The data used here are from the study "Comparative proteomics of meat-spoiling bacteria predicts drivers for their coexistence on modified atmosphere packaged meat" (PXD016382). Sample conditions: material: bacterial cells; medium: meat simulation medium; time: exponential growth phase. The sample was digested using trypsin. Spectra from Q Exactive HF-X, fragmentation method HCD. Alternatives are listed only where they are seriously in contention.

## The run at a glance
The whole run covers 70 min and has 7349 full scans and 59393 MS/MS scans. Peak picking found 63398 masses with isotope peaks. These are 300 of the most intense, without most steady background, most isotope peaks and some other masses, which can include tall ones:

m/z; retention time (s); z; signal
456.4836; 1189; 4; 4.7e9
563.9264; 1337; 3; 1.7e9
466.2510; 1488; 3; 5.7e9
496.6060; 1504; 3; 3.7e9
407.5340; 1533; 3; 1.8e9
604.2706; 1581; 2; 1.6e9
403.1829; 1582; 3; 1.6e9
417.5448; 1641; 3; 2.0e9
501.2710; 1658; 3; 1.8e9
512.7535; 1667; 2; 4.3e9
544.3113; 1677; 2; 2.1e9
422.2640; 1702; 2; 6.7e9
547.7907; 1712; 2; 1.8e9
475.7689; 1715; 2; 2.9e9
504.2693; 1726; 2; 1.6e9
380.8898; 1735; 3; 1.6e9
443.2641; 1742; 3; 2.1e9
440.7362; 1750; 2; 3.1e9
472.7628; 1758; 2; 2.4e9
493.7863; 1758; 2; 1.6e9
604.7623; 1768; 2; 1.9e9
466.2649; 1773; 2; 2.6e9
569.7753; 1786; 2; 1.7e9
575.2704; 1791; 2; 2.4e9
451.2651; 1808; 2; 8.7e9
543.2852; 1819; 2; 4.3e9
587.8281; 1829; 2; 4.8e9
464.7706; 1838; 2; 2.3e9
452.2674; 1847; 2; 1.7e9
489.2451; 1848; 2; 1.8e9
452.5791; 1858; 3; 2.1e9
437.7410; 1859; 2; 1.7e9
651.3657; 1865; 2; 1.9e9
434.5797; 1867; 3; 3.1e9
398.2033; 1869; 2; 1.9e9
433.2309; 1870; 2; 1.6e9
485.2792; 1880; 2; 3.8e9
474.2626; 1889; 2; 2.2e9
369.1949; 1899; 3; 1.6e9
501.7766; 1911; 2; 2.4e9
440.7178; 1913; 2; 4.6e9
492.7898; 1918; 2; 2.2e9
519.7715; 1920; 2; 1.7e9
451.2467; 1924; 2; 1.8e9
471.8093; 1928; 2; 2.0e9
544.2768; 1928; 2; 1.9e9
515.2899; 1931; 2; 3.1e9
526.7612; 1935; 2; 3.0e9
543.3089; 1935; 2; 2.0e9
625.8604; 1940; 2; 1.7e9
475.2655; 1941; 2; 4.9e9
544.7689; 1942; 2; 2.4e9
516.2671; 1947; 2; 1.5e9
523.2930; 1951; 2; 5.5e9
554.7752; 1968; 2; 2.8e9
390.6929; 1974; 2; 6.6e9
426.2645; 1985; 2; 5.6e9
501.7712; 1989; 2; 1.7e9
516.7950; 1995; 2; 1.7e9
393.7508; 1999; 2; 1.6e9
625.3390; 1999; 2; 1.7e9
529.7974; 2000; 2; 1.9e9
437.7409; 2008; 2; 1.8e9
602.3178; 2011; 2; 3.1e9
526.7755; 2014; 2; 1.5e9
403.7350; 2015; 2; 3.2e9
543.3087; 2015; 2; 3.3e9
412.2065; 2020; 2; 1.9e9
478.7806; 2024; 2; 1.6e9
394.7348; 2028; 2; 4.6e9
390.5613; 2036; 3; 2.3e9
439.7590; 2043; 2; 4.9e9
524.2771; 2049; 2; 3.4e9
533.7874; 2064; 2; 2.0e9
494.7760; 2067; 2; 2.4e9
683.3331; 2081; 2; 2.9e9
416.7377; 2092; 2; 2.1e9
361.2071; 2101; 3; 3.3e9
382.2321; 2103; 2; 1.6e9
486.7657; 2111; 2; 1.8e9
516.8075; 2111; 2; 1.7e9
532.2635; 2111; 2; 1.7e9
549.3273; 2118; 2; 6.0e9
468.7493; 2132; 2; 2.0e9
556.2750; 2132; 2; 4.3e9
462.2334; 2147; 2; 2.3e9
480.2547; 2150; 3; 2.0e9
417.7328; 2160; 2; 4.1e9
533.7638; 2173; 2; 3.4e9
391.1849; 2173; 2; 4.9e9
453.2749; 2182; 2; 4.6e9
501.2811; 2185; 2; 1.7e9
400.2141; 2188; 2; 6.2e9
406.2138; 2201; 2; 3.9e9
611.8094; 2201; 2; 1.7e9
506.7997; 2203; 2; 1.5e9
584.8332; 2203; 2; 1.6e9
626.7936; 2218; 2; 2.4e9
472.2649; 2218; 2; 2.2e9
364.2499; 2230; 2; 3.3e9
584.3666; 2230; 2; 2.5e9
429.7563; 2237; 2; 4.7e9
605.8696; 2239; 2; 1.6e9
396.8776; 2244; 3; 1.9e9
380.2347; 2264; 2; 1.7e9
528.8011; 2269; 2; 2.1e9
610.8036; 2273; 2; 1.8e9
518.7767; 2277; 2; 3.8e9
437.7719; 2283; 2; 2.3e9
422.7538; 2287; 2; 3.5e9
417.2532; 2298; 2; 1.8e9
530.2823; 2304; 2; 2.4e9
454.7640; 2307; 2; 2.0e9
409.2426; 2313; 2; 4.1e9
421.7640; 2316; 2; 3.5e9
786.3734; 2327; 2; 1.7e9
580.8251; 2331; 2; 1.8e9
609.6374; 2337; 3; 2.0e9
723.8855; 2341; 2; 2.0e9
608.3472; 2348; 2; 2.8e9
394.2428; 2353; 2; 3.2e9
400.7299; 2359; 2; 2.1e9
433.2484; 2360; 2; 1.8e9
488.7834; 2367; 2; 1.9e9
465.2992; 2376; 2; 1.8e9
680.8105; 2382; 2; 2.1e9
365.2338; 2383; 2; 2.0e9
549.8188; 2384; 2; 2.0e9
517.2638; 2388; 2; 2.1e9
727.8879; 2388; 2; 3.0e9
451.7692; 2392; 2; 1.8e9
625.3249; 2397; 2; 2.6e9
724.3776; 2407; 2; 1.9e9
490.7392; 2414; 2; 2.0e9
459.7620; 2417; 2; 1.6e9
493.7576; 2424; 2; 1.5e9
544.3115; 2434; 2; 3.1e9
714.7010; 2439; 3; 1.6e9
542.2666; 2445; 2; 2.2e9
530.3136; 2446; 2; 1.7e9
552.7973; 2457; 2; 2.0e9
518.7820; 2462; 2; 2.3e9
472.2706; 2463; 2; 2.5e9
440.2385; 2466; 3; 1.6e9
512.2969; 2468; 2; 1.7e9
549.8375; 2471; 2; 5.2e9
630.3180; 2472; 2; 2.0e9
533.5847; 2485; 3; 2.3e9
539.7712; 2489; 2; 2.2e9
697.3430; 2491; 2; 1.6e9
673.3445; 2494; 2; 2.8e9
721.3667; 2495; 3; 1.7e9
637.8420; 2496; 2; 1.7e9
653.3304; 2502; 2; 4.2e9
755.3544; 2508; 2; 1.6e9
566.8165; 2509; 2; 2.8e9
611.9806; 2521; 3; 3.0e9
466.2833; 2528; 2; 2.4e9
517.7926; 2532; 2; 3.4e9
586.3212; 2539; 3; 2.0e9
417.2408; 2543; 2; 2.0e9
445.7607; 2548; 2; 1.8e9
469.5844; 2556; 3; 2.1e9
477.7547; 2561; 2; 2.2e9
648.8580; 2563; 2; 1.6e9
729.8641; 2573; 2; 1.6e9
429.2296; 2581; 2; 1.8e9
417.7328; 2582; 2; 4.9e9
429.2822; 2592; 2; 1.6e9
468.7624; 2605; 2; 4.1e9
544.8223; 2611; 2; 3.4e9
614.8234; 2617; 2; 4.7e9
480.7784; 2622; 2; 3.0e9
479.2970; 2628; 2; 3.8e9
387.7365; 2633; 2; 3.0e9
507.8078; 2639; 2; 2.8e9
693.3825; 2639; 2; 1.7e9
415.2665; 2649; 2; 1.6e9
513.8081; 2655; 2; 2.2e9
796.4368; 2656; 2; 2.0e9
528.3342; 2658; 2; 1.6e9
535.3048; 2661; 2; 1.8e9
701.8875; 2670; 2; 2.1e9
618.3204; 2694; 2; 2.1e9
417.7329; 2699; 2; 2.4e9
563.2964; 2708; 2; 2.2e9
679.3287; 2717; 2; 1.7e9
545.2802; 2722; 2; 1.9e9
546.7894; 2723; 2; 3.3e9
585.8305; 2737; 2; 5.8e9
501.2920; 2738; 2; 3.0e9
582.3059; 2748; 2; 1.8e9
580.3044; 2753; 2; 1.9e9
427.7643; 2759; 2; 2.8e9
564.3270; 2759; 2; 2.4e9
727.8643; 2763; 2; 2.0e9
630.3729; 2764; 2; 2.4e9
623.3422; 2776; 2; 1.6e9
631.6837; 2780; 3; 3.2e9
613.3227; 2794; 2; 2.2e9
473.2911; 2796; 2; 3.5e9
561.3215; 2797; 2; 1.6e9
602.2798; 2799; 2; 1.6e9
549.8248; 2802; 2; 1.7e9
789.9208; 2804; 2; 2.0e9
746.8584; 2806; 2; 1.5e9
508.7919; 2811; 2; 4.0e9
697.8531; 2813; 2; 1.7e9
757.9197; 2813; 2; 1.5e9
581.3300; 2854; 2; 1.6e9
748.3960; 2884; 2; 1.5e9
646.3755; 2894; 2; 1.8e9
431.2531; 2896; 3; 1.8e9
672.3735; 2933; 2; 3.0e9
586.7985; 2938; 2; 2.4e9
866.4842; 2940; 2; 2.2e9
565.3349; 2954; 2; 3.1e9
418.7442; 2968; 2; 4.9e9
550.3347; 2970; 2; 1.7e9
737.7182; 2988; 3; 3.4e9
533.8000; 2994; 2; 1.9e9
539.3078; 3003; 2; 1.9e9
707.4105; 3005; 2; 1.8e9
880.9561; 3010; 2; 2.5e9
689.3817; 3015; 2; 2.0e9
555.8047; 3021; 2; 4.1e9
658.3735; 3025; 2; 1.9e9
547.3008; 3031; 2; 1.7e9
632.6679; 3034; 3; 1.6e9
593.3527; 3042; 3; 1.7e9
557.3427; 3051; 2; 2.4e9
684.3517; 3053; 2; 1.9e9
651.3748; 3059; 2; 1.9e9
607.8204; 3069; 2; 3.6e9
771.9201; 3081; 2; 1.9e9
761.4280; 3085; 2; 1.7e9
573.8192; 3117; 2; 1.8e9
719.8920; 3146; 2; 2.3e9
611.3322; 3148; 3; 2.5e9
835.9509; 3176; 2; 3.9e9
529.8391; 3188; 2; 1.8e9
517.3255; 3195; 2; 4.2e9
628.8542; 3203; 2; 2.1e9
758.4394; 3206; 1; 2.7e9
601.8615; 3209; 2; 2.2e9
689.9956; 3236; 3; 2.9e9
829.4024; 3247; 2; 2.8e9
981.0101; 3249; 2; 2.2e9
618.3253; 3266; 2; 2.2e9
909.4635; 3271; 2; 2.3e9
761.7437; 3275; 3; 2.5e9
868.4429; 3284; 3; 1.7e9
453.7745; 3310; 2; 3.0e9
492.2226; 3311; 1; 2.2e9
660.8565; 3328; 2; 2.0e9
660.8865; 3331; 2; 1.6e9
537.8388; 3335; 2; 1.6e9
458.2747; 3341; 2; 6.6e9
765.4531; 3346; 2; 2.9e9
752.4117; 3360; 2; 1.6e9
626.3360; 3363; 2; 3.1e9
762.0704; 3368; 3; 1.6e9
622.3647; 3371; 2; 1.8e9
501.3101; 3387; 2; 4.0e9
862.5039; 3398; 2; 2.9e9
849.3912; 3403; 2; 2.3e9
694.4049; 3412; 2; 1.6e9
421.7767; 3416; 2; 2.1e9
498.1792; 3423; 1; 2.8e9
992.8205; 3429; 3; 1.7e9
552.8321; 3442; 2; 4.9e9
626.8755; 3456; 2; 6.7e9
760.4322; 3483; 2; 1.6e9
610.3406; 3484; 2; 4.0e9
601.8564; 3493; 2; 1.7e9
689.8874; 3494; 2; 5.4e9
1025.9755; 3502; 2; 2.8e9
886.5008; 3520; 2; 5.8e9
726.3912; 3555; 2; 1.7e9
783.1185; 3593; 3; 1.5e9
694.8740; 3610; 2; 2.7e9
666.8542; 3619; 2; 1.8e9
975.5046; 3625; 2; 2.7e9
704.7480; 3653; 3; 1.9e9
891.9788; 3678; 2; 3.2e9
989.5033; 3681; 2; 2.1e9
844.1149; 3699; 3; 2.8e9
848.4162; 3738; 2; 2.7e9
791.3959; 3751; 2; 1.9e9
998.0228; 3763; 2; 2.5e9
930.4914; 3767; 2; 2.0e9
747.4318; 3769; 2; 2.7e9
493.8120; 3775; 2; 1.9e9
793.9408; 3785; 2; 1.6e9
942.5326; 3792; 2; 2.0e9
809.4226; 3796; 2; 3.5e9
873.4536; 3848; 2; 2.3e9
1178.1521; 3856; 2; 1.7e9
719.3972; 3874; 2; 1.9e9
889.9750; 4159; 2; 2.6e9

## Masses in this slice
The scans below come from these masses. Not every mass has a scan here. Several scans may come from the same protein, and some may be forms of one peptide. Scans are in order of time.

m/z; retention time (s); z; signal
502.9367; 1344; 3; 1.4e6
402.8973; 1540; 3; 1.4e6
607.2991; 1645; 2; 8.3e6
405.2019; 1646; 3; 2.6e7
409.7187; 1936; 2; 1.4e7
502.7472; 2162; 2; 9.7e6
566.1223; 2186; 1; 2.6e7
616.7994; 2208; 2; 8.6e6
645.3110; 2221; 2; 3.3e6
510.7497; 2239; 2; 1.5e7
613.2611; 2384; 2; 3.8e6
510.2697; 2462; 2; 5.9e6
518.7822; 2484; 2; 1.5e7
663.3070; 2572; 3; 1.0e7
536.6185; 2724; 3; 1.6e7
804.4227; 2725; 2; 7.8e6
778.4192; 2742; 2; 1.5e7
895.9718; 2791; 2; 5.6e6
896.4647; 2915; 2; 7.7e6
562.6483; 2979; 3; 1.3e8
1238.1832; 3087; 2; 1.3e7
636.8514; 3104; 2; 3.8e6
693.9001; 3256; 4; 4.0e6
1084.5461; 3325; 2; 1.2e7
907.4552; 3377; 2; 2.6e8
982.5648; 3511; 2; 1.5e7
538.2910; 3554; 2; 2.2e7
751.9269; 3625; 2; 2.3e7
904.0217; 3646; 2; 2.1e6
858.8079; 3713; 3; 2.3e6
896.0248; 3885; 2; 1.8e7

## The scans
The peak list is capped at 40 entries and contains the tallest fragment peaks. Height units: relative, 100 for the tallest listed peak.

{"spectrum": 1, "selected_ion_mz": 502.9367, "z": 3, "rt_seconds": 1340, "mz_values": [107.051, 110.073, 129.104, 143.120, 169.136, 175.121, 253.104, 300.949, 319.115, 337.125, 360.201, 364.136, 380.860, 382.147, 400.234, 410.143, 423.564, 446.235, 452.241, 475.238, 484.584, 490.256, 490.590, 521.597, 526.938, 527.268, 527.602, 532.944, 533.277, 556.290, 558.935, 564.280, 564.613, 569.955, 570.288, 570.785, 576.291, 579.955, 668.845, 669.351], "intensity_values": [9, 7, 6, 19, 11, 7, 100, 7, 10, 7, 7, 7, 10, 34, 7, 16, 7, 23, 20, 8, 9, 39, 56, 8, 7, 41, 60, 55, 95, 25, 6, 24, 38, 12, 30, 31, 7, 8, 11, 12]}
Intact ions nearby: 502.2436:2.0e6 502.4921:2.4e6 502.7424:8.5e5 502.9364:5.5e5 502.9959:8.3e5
What it could be: no reliable match

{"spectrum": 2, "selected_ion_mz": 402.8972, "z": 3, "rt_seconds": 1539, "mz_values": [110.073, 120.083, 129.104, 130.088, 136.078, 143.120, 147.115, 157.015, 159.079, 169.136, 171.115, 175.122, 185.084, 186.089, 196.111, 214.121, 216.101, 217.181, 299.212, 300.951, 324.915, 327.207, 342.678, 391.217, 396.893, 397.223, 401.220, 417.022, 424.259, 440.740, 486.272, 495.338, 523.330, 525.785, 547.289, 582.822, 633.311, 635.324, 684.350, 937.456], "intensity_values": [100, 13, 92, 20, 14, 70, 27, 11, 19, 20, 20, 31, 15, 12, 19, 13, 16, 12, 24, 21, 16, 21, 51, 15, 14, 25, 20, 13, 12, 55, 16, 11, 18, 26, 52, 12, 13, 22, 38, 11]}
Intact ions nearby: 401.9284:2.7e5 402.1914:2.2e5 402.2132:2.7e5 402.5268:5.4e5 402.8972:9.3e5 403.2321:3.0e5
What it could be:
1) [Formyl]-KGLPVHGQNTK (80%)
2) K[Formyl]GLPVHGQNTK (5%)
3) anything else (15%)
Ions assigned (best match): 110.073 is imm(H), 129.104 is a1, 130.088 is y1-NH3, 143.120 is int(GL-CO), 147.115 is y1, 171.115 is int(GL), 186.089 is int(GQ), 196.111 is b2-H2O, 214.121 is b2, 216.101 is int(NT), 299.212 is a3, 327.207 is b3, 342.678 is y6++, 396.893 is parent-H2O+++, 397.223 is parent-NH3+++, 424.259 is b4, 440.740 is y8++, 523.330 is b5, 547.289 is y5, 684.350 is y6

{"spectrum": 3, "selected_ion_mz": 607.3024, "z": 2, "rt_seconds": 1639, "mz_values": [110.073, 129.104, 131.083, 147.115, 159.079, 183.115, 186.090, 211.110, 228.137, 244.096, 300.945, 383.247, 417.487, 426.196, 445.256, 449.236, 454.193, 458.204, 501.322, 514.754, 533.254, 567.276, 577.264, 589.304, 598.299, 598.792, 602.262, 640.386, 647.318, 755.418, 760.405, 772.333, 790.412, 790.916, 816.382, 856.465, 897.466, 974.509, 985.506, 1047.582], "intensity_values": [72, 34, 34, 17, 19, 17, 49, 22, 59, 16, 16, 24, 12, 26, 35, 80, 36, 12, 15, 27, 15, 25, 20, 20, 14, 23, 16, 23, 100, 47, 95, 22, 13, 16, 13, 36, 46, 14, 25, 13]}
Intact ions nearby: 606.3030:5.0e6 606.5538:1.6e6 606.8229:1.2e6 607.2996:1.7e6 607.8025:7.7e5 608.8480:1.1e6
What it could be:
1) ANMHLSDAQAR (90%)
Ions assigned: 110.073 is imm(H), 186.090 is b2, 426.196 is a4, 445.256 is y4, 449.236 is y8++, 454.193 is b4, 514.754 is y9++, 567.276 is b5, 598.299 is parent-H2O++, 598.792 is parent-NH3++, 647.318 is y6, 760.405 is y7, 897.466 is y8

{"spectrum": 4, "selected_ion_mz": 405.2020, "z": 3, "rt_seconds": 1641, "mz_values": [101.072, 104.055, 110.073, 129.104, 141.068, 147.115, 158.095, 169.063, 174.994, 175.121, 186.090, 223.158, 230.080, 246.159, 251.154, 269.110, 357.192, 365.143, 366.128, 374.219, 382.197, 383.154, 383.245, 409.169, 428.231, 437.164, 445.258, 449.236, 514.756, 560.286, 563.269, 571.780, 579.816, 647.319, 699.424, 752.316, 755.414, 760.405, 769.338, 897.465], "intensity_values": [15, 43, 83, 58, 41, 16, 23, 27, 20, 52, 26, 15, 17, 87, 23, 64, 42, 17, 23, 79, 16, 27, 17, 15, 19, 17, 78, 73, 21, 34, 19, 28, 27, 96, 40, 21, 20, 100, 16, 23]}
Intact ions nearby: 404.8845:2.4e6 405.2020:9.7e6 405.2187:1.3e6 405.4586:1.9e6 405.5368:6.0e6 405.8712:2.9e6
The same neutral mass as scan 3, in a different charge state and at about the same time. Recurring here: scan 3's b2, y4, y6, y7, y8, y8++ and y9++.
What it could be:
1) ANMHLSDAQAR (99%)
Ions assigned: 101.072 is imm(Q), 104.055 is imm(M), 110.073 is imm(H), 158.095 is a2, 169.063 is b2-NH3, 175.121 is y1, 186.090 is b2, 223.158 is int(HL-CO), 246.159 is y2, 251.154 is int(HL), 269.110 is int(MH), 357.192 is y3-NH3, 374.219 is y3, 382.197 is int(MHL), 383.154 is int(NMH), 428.231 is y4-NH3, 437.164 is b4-NH3, 445.258 is y4, 449.236 is y8++, 514.756 is y9++, 560.286 is y5, 563.269 is y10-NH3++, 571.780 is y10++, 647.319 is y6, 752.316 is b7-NH3, 760.405 is y7, 769.338 is b7, 897.465 is y8

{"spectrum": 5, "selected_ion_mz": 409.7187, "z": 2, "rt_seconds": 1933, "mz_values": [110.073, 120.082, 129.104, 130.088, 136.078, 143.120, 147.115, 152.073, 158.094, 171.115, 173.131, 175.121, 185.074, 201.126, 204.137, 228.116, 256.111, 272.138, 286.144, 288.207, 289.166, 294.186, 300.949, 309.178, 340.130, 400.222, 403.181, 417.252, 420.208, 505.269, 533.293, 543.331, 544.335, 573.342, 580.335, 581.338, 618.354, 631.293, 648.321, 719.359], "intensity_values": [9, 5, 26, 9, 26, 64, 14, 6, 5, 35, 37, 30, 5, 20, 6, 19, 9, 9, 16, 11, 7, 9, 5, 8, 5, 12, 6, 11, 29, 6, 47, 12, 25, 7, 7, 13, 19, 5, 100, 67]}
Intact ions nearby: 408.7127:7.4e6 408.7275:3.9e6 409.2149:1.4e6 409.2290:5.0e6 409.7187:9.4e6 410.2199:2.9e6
What it could be:
1) VADIMNR (99%)
Ions assigned: 143.120 is a2, 158.094 is y1-NH3, 171.115 is b2, 175.121 is y1, 272.138 is y2-NH3, 286.144 is b3, 289.166 is y2, 403.181 is y3-NH3, 420.208 is y3, 533.293 is y4, 631.293 is y5-NH3, 648.321 is y5, 719.359 is y6

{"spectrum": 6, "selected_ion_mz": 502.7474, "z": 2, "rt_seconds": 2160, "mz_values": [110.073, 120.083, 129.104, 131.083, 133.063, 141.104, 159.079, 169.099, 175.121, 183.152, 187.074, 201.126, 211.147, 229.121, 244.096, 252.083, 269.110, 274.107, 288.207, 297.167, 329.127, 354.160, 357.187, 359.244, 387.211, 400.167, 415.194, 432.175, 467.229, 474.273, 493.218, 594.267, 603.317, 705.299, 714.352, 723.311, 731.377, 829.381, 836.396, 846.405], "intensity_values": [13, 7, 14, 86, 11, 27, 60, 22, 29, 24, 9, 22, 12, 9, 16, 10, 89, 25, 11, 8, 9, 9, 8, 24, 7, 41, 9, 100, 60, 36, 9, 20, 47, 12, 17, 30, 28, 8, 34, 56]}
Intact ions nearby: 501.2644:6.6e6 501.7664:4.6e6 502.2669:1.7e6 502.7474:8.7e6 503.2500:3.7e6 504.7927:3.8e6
What it could be:
1) SADQEDAIR (90%)
Ions assigned: 131.083 is a2, 159.079 is b2, 175.121 is y1, 187.074 is int(AD), 244.096 is int(DQ), 274.107 is b3, 288.207 is y2, 357.187 is y6-H2O++, 359.244 is y3, 415.194 is y7-NH3++, 474.273 is y4, 603.317 is y5, 714.352 is y6-NH3, 731.377 is y6, 829.381 is y7-NH3, 846.405 is y7

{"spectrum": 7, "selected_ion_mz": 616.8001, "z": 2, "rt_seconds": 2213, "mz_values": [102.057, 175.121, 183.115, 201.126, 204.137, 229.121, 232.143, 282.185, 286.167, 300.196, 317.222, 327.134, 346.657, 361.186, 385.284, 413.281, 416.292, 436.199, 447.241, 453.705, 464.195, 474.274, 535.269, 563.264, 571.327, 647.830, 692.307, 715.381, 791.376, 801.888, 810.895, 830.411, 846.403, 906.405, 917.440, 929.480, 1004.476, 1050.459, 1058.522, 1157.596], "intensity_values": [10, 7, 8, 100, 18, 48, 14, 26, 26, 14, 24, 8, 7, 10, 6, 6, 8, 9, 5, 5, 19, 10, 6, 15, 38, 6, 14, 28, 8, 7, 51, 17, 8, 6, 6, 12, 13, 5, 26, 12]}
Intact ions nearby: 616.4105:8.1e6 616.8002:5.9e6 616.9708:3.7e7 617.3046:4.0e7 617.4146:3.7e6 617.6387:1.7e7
Against scan 6, the neutral mass is about 228.11 Da heavier. The peaks in common include that scan's y1, y4 and y7.
What it could be:
1) DLSADQEDAIR (99%)
Ions assigned: 102.057 is imm(E), 175.121 is y1, 201.126 is a2, 229.121 is b2, 474.274 is y4, 846.403 is y7, 917.440 is y8, 1004.476 is y9
Looks chimeric with: VEPNDHVEVDGSPIEGR [z=3] - 232.143 is y2, 361.186 is y3, 571.327 is y5, 692.307 is b6, 715.381 is y7, 791.376 is b7, 830.411 is y8, 929.480 is y9, 1058.522 is y10, 1157.596 is y11

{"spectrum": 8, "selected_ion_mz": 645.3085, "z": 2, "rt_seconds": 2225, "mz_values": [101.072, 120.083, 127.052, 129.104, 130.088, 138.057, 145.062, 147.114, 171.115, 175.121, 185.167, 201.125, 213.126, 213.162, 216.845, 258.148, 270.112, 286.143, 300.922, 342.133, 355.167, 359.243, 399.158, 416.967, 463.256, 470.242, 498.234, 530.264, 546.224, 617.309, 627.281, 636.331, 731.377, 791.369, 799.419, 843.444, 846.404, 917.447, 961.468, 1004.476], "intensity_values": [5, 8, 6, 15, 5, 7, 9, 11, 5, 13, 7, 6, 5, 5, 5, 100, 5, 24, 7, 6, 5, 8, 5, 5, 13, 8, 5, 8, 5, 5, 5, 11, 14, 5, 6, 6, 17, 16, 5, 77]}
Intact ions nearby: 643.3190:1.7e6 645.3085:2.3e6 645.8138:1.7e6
What it could be:
1) [Carbamidomethyl]-DLSADQEDAIR (40%)
2) D[Carbamidomethyl]LSADQEDAIR (30%)
3) anything else (30%)
Ions assigned (best match): 101.072 is imm(Q), 145.062 is a1, 175.121 is y1, 201.125 is int(LS), 258.148 is a2, 286.143 is b2, 355.167 is b3-H2O, 359.243 is y3, 731.377 is y6, 846.404 is y7, 917.447 is y8, 1004.476 is y9

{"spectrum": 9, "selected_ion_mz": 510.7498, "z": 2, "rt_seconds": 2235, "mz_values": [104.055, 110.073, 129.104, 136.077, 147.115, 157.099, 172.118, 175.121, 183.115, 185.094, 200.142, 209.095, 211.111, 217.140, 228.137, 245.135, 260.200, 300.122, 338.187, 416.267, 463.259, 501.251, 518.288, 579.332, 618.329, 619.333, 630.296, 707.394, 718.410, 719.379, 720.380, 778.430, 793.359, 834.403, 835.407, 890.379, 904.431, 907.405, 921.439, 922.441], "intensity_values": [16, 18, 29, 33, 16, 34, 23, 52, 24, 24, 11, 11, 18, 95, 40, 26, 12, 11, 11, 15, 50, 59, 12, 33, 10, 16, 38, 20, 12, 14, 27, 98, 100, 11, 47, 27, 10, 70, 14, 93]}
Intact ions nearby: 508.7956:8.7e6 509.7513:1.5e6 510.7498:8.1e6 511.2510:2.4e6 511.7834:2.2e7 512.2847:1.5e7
What it could be:
1) INYEYYR (99%)
Ions assigned: 136.077 is imm(Y), 175.121 is y1, 200.142 is a2, 211.111 is b2-NH3, 228.137 is b2, 338.187 is y2, 501.251 is y3, 630.296 is y4, 793.359 is y5, 890.379 is y6-NH3, 907.405 is y6

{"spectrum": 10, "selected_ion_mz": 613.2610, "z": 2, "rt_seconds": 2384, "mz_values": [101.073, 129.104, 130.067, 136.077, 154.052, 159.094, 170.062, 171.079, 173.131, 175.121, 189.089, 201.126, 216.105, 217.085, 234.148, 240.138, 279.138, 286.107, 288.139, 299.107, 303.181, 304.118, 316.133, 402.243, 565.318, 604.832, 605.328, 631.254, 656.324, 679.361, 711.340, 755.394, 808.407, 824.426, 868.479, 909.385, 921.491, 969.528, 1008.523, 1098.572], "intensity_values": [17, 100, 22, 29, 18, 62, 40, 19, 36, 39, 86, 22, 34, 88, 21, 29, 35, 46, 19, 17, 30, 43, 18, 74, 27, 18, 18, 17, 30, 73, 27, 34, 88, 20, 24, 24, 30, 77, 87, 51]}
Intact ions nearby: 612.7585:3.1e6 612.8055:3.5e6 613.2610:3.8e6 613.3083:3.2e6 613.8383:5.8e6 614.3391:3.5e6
What it could be: no peptide assigned

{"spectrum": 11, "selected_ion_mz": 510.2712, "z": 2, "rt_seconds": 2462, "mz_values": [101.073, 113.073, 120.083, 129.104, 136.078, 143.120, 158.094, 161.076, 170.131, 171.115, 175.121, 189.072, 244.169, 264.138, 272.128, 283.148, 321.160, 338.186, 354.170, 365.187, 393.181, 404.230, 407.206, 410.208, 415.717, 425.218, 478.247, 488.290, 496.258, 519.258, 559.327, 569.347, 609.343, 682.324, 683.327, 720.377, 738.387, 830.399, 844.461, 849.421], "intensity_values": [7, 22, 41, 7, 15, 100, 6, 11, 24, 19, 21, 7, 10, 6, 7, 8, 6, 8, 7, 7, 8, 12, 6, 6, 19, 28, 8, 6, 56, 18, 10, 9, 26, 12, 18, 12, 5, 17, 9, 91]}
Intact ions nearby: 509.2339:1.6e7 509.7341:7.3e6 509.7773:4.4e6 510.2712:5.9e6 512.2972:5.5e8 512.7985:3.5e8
What it could be:
1) GLQ[Ammonia-loss]EIASYR (90%)
Ions assigned: 136.078 is imm(Y), 143.120 is a2, 158.094 is y1-NH3, 171.115 is b2, 175.121 is y1, 264.138 is b3-H2O, 321.160 is y2-NH3, 338.186 is y2, 354.170 is int(LQ[Ammonia-loss]E), 393.181 is b4-H2O, 407.206 is y3-H2O, 425.218 is y3, 478.247 is y4-H2O, 496.258 is y4, 609.343 is y5, 720.377 is y6-H2O, 738.387 is y6, 849.421 is y7

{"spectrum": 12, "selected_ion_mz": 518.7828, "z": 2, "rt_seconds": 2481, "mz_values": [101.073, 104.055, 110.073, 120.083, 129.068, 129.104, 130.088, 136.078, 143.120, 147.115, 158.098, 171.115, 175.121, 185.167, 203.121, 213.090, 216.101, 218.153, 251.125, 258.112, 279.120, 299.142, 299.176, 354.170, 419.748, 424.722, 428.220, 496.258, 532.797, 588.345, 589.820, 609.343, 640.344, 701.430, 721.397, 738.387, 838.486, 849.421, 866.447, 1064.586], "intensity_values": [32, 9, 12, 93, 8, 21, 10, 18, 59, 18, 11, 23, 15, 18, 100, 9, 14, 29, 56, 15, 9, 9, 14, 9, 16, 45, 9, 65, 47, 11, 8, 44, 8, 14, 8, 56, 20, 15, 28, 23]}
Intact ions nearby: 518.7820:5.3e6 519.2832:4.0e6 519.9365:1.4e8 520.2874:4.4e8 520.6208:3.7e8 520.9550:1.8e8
Relative to scan 11, the neutral mass is about 17.02 Da heavier. Shared peaks include that scan's b2, y1, y4, y5 and y6. Moved by the same mass: that scan's y7 to 866.447.
What it could be:
1) GLQEIASYR (99%)
Ions assigned: 101.073 is imm(Q), 136.078 is imm(Y), 143.120 is a2, 171.115 is b2, 175.121 is y1, 299.176 is b3, 424.722 is y7-H2O++, 428.220 is b4, 496.258 is y4, 609.343 is y5, 738.387 is y6, 849.421 is y7-NH3, 866.447 is y7

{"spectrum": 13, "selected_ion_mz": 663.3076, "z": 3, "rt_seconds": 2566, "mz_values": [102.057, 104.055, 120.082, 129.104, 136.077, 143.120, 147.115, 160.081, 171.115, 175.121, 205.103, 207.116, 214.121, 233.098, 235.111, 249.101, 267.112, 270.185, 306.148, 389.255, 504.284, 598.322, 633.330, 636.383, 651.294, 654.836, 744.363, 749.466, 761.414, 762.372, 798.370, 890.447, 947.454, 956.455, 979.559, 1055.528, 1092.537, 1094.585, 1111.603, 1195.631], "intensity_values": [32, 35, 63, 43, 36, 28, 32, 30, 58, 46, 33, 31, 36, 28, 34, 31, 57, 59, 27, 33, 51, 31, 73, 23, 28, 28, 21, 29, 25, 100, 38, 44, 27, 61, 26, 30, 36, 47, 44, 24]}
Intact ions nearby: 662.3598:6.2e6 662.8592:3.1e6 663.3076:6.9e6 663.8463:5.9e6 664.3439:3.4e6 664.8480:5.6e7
What it could be:
1) EHPTWFENGQEEDTIR (99%)
Ions assigned: 102.057 is a1, 120.082 is imm(F), 175.121 is y1, 249.101 is b2-H2O, 267.112 is b2, 389.255 is y3, 504.284 is y4, 633.330 is y5, 651.294 is b5, 744.363 is y6-H2O, 762.372 is y6, 798.370 is b6, 947.454 is y8
Looks chimeric with: MTDTEIFDKVK [z=2] - 147.115 is y1, 233.098 is b2, 636.383 is y5, 749.466 is y6, 979.559 is y8, 1094.585 is y9, 1195.631 is y10

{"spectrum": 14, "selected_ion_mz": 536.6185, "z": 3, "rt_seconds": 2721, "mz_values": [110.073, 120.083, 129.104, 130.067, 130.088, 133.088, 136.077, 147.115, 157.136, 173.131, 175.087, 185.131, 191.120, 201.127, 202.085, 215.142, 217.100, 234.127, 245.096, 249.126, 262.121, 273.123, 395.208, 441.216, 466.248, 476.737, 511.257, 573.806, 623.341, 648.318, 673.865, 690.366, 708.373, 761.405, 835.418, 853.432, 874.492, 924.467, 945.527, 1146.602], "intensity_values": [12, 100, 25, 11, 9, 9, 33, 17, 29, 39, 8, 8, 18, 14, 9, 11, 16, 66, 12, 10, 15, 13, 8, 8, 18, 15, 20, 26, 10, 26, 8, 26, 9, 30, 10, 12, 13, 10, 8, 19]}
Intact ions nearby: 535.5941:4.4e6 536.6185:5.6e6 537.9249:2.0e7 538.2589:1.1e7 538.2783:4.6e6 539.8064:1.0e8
What it could be:
1) NFTVSNAIIHGYGSK (99%)
Ions assigned: 110.073 is imm(H), 120.083 is imm(F), 129.104 is y1-H2O, 130.088 is y1-NH3, 136.077 is imm(Y), 147.115 is y1, 157.136 is int(AI-CO), 173.131 is int(TV-CO), 185.131 is int(AI), 201.127 is int(TV), 202.085 is int(SN), 234.127 is a2, 245.096 is b2-NH3, 249.126 is int(FT), 262.121 is b2, 273.123 is int(SNA), 511.257 is y5, 573.806 is y11++, 623.341 is y12++, 648.318 is y6, 673.865 is y13++, 761.405 is y7, 874.492 is y8, 945.527 is y9, 1146.602 is y11

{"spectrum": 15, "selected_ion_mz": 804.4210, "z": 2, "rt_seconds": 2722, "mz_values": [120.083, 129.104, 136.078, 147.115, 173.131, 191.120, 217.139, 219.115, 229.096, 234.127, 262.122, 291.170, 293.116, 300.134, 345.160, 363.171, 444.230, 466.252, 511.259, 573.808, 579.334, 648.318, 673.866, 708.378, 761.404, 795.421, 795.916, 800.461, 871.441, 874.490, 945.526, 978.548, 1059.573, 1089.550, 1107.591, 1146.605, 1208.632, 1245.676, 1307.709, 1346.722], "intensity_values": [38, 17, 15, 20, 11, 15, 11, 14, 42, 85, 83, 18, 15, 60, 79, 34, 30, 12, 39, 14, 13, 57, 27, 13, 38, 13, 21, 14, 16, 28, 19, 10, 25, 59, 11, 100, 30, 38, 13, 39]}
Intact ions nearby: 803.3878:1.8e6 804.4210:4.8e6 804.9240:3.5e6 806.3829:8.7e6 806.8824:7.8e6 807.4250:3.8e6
Same neutral mass as scan 14, at another charge and at about the same time. The peaks in common include scan 14's y5, y6, y7, y8, y9, y11, y11++ and y13++.
What it could be:
1) NFTVSNAIIHGYGSK (99%)
Ions assigned: 120.083 is imm(F), 129.104 is y1-H2O, 136.078 is imm(Y), 147.115 is y1, 234.127 is a2, 262.122 is b2, 291.170 is y3, 345.160 is b3-H2O, 363.171 is b3, 444.230 is b4-H2O, 511.259 is y5, 573.808 is y11++, 648.318 is y6, 673.866 is y13++, 761.404 is y7, 795.421 is parent-H2O++, 795.916 is parent-NH3++, 874.490 is y8, 945.526 is y9, 1059.573 is y10, 1146.605 is y11, 1245.676 is y12, 1346.722 is y13

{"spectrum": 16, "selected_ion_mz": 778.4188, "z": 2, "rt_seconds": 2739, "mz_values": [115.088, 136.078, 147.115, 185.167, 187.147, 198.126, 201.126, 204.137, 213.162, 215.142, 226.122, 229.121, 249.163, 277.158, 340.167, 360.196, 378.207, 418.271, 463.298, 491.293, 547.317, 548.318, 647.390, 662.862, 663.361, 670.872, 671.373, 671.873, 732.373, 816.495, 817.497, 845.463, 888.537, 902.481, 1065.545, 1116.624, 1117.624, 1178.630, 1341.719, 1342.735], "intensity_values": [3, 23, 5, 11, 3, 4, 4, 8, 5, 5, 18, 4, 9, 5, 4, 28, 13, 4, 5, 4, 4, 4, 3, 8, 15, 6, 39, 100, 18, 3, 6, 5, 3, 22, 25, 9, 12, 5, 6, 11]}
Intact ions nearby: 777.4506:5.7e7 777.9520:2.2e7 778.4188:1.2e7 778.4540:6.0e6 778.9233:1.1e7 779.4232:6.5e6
What it could be:
1) LTYIYGIGNNTAQK (99%)
Ions assigned: 136.078 is imm(Y), 147.115 is y1, 187.147 is a2, 215.142 is b2, 360.196 is b3-H2O, 378.207 is b3, 463.298 is a4, 491.293 is b4, 732.373 is y7, 845.463 is y8, 902.481 is y9, 1065.545 is y10, 1178.630 is y11

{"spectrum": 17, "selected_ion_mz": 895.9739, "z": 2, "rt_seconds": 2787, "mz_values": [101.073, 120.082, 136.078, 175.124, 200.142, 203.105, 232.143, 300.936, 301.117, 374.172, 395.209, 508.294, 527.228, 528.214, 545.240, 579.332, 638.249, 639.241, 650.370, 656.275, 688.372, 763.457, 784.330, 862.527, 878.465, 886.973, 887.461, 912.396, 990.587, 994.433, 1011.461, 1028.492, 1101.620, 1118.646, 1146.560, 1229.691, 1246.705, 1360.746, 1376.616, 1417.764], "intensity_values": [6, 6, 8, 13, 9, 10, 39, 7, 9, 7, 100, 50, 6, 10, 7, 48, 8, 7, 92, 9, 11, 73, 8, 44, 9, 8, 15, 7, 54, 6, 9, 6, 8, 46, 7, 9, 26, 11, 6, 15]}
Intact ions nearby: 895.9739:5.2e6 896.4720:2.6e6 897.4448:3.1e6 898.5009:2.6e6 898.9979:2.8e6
What it could be:
1) TTGNGNQQQVIAAIYGR (99%)
Ions assigned: 101.073 is imm(Q), 136.078 is imm(Y), 175.124 is y1, 203.105 is b2, 232.143 is y2, 374.172 is b4, 395.209 is y3, 508.294 is y4, 527.228 is b6-H2O, 528.214 is b6-NH3, 545.240 is b6, 579.332 is y5, 650.370 is y6, 656.275 is b7-NH3, 763.457 is y7, 784.330 is b8-NH3, 862.527 is y8, 886.973 is parent-H2O++, 887.461 is parent-NH3++, 912.396 is b9-NH3, 990.587 is y9, 1011.461 is b10-NH3, 1028.492 is b10, 1101.620 is y10-NH3, 1118.646 is y10, 1246.705 is y11, 1360.746 is y12, 1417.764 is y13

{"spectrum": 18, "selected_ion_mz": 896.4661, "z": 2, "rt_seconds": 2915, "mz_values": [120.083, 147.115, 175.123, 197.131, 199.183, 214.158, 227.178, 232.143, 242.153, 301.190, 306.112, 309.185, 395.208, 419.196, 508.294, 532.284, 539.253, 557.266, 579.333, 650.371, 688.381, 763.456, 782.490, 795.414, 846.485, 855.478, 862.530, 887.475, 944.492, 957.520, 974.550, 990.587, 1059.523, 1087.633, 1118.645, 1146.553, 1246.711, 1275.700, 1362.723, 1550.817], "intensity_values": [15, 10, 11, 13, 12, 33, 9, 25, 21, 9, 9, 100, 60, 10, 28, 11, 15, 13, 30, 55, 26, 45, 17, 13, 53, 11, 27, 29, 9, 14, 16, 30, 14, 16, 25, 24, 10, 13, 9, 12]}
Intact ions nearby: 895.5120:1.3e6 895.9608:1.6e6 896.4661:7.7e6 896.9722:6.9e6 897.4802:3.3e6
Relative to scan 17, the neutral mass is about 0.98 Da heavier. The peaks in common include scan 17's y4, y5, y6, y7, y8, y9, y10 and y11.
What it could be:
1) TTGN[Deamidated]GNQQQVIAAIYGR (85%)
2) TTGNGN[Deamidated]QQQVIAAIYGR (10%)
Ions assigned (best match): 175.123 is y1, 232.143 is y2, 395.208 is y3, 508.294 is y4, 579.333 is y5, 650.371 is y6, 763.456 is y7, 795.414 is y15++, 862.530 is y8, 990.587 is y9, 1118.645 is y10, 1246.711 is y11

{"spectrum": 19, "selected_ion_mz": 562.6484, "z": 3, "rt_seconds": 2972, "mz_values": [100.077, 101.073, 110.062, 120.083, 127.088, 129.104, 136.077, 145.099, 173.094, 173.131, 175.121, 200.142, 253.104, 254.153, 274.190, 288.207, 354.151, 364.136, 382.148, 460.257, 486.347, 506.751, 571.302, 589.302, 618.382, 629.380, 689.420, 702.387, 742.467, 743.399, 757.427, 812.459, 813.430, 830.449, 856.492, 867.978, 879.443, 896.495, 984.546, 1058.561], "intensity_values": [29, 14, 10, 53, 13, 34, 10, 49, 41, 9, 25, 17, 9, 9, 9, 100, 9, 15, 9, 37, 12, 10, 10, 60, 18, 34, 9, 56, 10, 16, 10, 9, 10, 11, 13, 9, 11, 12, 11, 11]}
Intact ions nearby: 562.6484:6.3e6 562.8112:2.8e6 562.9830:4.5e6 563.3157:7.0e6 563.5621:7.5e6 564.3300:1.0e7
What it could be:
1) ATVDKLDLQLEGDLR (99%)
Ions assigned: 101.073 is imm(Q), 145.099 is a2, 173.094 is b2, 175.121 is y1, 254.153 is b3-H2O, 288.207 is y2, 460.257 is y4, 589.302 is y5, 702.387 is y6, 743.399 is b7, 757.427 is y13++, 830.449 is y7, 856.492 is b8, 984.546 is b9, 1058.561 is y9

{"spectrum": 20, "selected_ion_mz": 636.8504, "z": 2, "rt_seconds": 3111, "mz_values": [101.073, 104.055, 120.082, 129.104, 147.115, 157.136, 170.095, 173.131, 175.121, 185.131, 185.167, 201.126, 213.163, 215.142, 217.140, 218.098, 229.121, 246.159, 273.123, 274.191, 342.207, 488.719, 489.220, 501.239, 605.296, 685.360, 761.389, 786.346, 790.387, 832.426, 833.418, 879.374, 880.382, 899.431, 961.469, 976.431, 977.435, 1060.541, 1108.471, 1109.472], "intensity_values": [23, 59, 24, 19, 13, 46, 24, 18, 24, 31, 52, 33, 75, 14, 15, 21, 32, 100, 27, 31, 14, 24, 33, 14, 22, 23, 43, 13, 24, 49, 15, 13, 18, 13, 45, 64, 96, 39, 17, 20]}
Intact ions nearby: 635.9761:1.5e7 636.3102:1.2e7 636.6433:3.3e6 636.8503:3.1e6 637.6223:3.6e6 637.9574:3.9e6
What it could be:
1) VLVEAGVSEDVR (99%)
Ions assigned: 175.121 is y1, 185.167 is a2, 213.163 is b2, 274.191 is y2, 342.207 is int(LVE), 501.239 is y4-NH3, 605.296 is y5, 761.389 is y7, 832.426 is y8, 961.469 is y9, 1060.541 is y10

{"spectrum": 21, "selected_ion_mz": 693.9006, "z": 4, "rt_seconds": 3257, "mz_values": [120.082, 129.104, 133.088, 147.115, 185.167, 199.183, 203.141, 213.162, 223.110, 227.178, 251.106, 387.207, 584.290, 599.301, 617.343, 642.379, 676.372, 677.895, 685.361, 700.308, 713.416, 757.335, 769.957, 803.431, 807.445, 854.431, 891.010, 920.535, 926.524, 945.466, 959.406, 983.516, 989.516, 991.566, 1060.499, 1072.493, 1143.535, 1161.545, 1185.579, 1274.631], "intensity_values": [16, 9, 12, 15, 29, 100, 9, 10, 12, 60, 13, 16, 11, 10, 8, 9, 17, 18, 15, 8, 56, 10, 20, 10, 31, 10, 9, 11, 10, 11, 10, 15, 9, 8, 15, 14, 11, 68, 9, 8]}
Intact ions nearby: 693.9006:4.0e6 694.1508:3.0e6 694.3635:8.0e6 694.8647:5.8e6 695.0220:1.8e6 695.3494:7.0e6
What it could be:
1) IHELSNLLANQIAAGEVIERPASVVK via the M+1 peak (90%)
Ions assigned: 129.104 is y1-H2O, 147.115 is y1, 617.343 is b11++, 642.379 is y12++, 677.895 is y13++, 713.416 is y14++, 769.957 is y15++, 807.445 is b7, 891.010 is y17++, 920.535 is b8, 926.524 is y18++, 991.566 is b9

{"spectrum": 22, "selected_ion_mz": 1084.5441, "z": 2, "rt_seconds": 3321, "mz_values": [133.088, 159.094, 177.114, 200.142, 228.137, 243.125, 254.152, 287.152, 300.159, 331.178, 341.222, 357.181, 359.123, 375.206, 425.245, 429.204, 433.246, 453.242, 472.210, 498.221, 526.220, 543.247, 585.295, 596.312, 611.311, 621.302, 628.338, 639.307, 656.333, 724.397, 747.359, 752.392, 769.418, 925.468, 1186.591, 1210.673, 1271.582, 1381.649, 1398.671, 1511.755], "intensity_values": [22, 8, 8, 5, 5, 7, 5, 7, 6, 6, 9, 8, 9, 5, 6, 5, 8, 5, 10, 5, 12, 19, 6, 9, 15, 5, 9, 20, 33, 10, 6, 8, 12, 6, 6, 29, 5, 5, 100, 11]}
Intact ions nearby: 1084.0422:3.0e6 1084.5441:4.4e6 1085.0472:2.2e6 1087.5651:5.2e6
What it could be:
1) LADENLIPDAYENLYGQTK via the M+1 peak (90%)
Ions assigned: 200.142 is int(NL-CO), 228.137 is int(NL), 300.159 is b3, 341.222 is int(NLI), 357.181 is int(ENL), 359.123 is int(DEN), 429.204 is b4, 433.246 is y4, 472.210 is int(DENL), 526.220 is b5-NH3, 543.247 is b5, 596.312 is y5, 628.338 is a6, 639.307 is b6-NH3, 656.333 is b6, 752.392 is b7-NH3, 769.418 is b7, 925.468 is y16-H2O++, 1186.591 is y10, 1381.649 is y12-NH3, 1398.671 is y12, 1511.755 is y13

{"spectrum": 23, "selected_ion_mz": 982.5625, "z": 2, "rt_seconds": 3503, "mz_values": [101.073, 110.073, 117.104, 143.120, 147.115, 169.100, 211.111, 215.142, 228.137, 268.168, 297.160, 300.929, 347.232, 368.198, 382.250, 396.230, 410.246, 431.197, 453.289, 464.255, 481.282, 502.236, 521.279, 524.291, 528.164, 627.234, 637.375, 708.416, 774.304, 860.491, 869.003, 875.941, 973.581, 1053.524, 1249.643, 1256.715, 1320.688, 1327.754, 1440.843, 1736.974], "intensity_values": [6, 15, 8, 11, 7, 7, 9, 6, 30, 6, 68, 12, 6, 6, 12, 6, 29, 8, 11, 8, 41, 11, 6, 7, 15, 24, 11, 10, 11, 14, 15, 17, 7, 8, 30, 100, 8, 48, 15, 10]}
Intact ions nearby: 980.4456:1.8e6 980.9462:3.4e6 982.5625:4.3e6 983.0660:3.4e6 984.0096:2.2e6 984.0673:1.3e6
What it could be:
1) VQPAQIAPWLNTNLATVK (99%)
Ions assigned: 101.073 is imm(Q), 147.115 is y1, 169.100 is int(PA), 211.111 is b2-NH3, 228.137 is b2, 297.160 is int(QPA), 347.232 is y3, 396.230 is b4, 410.246 is int(PAQI), 481.282 is int(PAQIA), 524.291 is b5, 637.375 is b6, 708.416 is b7, 860.491 is y8, 869.003 is y16++, 973.581 is y9, 1256.715 is y11, 1327.754 is y12, 1440.843 is y13, 1736.974 is y16

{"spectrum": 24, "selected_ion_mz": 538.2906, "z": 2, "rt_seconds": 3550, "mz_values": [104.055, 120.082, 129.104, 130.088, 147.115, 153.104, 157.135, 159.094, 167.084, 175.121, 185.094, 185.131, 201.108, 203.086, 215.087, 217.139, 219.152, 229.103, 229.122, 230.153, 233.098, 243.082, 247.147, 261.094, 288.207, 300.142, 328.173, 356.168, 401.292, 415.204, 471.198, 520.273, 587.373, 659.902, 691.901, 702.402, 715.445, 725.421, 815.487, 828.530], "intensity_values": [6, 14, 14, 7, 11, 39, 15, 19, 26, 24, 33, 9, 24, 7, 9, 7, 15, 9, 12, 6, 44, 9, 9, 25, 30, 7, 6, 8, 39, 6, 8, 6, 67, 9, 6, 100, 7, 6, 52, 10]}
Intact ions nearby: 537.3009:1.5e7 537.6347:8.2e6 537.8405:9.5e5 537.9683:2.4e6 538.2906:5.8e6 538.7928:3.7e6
What it could be:
1) EMIDWILR (99%)
Ions assigned: 104.055 is imm(M), 159.094 is imm(W), 175.121 is y1, 229.122 is int(ID), 233.098 is a2, 243.082 is b2-H2O, 261.094 is b2, 288.207 is y2, 356.168 is b3-H2O, 401.292 is y3, 415.204 is int(IDW), 471.198 is b4-H2O, 587.373 is y4, 702.402 is y5, 815.487 is y6

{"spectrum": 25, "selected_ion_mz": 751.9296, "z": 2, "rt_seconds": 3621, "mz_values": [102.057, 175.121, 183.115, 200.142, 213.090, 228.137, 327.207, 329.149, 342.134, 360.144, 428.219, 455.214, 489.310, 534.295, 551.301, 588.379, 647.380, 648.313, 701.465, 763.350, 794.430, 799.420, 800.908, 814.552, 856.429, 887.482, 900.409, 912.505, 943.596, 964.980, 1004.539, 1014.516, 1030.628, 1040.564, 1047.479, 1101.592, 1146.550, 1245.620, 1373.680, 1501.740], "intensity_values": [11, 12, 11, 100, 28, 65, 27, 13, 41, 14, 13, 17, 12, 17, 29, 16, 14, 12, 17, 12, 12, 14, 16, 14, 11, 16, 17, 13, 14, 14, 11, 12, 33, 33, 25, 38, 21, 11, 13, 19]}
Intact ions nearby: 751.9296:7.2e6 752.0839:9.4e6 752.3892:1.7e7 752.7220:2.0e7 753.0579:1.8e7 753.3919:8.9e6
What it could be:
1) ETELSELLVQTIK (99%)
Ions assigned: 102.057 is a1, 213.090 is b2-H2O, 342.134 is b3-H2O, 360.144 is b3, 489.310 is y4, 588.379 is y5, 701.465 is y6, 814.552 is y7, 943.596 is y8, 1030.628 is y9
Looks chimeric with: SYGIHVAALAGLPDELITNATK [z=3] - 534.295 is y5, 647.380 is y6, 799.420 is b8, 912.505 is b9, 1004.539 is y9, 1040.564 is b11, 1101.592 is y10

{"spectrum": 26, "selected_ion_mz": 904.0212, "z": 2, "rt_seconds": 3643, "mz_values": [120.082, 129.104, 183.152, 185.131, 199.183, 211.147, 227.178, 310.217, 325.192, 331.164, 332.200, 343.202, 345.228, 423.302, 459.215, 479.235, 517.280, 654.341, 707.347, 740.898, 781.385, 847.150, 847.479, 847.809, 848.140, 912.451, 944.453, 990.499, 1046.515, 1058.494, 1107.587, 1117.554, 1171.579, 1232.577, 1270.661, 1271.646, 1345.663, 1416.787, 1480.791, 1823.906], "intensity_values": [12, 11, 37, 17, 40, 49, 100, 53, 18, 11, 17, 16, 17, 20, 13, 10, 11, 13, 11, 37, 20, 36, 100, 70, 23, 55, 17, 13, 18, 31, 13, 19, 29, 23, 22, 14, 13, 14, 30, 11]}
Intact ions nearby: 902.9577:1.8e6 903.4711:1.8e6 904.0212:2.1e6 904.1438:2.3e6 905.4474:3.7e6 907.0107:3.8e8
What it could be:
1) LLVPIVINYTASDM[Oxidation]LK via the M+1 peak (90%)
Ions assigned: 129.104 is y1-H2O, 199.183 is a2, 227.178 is b2, 310.217 is int(LVP), 423.302 is b4, 740.898 is y13++, 781.385 is y7, 944.453 is y8, 1058.494 is y9, 1107.587 is y10-CH4SO, 1171.579 is y10, 1270.661 is y11, 1416.787 is y13-CH4SO, 1480.791 is y13

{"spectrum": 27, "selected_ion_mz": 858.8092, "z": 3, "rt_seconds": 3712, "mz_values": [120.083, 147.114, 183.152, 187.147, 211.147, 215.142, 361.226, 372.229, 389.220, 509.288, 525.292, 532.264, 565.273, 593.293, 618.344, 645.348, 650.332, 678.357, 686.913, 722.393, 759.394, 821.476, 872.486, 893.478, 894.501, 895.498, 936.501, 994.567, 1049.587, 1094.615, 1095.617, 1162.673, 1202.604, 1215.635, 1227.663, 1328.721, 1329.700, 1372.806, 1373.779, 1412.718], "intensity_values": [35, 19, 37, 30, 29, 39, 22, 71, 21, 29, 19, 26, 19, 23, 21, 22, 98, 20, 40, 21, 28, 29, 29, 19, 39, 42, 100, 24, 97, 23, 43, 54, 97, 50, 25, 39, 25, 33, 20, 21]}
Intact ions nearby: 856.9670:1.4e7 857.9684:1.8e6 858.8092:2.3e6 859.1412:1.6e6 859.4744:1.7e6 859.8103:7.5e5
What it could be:
1) FPMGVININTDPLLIDVNVHPQK (99%)
Ions assigned: 120.083 is imm(F), 147.114 is y1, 183.152 is int(PL-CO), 211.147 is int(PL), 372.229 is y3, 509.288 is y4, 525.292 is y9++, 532.264 is b5, 645.348 is b6, 686.913 is y12++, 722.393 is y6, 759.394 is b7, 821.476 is y7, 872.486 is b8, 936.501 is y8, 1049.587 is y9, 1162.673 is y10, 1202.604 is b11, 1372.806 is y12, 1412.718 is b13

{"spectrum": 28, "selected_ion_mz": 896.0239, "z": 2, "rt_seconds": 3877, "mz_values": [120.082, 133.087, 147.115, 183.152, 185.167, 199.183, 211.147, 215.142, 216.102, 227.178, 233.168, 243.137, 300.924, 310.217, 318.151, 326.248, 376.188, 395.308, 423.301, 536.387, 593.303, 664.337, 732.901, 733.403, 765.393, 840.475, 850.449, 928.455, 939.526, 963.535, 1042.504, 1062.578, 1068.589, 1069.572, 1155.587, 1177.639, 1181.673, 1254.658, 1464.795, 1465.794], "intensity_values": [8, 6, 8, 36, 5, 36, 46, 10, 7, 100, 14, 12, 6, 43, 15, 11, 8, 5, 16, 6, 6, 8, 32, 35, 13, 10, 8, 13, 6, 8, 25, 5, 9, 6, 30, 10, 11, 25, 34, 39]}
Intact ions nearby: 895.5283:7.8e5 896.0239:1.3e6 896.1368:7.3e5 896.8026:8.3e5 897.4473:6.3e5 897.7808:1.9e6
What it could be:
1) LLVPIVINYTASDMLK via the M+1 peak (99%)
Ions assigned: 147.115 is y1, 183.152 is int(PI-CO), 199.183 is a2, 211.147 is int(PI), 227.178 is b2, 310.217 is int(LVP), 326.248 is b3, 395.308 is a4, 423.301 is b4, 536.387 is b5, 593.303 is y5, 664.337 is y6, 732.901 is y13++, 733.403 is y13++ isotope, 765.393 is y7, 928.455 is y8, 1042.504 is y9, 1155.587 is y10, 1254.658 is y11, 1464.795 is y13, 1465.794 is y13 isotope

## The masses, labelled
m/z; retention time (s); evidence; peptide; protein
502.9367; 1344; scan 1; unlabelled; -
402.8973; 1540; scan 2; [Formyl]-KGLPVHGQNTK (site uncertain); rpsM
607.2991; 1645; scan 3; ANMHLSDAQAR; mutL
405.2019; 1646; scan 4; ANMHLSDAQAR; mutL
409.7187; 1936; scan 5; VADIMNR; mutL
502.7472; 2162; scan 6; SADQEDAIR; rpsM
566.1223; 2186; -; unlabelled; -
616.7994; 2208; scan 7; DLSADQEDAIR; rpsM
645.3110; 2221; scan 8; [Carbamidomethyl]-DLSADQEDAIR (only a guess); rpsM, if the peptide is right
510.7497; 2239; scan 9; INYEYYR; mutL
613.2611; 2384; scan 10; unlabelled; -
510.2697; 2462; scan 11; GLQ[Ammonia-loss]EIASYR; rpsM
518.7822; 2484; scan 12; GLQEIASYR; rpsM
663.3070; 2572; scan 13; EHPTWFENGQEEDTIR; mutL
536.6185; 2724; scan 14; NFTVSNAIIHGYGSK; mutL
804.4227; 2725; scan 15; NFTVSNAIIHGYGSK; mutL
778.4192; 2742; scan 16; LTYIYGIGNNTAQK; rpsM
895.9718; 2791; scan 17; TTGNGNQQQVIAAIYGR; mutL
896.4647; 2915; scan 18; TTGN[Deamidated]GNQQQVIAAIYGR (site uncertain); mutL
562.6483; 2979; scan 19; ATVDKLDLQLEGDLR; rpsM
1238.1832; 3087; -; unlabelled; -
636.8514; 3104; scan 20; VLVEAGVSEDVR; rpsM
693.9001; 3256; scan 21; IHELSNLLANQIAAGEVIERPASVVK via the M+1 peak; mutL
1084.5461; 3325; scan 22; LADENLIPDAYENLYGQTK via the M+1 peak; mutL
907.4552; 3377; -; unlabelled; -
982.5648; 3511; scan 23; VQPAQIAPWLNTNLATVK; mutL
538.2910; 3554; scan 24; EMIDWILR; mutL
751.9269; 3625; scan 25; ETELSELLVQTIK; mutL
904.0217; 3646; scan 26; LLVPIVINYTASDM[Oxidation]LK via the M+1 peak; mutL
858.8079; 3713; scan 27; FPMGVININTDPLLIDVNVHPQK; mutL
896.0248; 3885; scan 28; LLVPIVINYTASDMLK via the M+1 peak; mutL

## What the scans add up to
- Scans 2, 6, 7, 11, 12, 16, 19 and 20: 7 peptides of Small ribosomal subunit protein uS13 (rpsM, A0A9Q3XSQ0). These scans cover residues 19-44, 47-72, 81-89 and 95-105 of its 123 residues. Scan 8 may belong here too.
- Scans 3, 4, 5, 9, 13, 14, 15, 17, 18, 21, 22, 23, 24, 25, 26, 27 and 28: 13 peptides of DNA mismatch repair protein MutL (mutL, A0ABP2B6U2). These scans cover residues 4-29, 171-177, 199-215, 261-275, 281-303, 311-323, 326-344, 351-368, 490-496, 509-524, 551-574 and 599-609 of its 661 residues.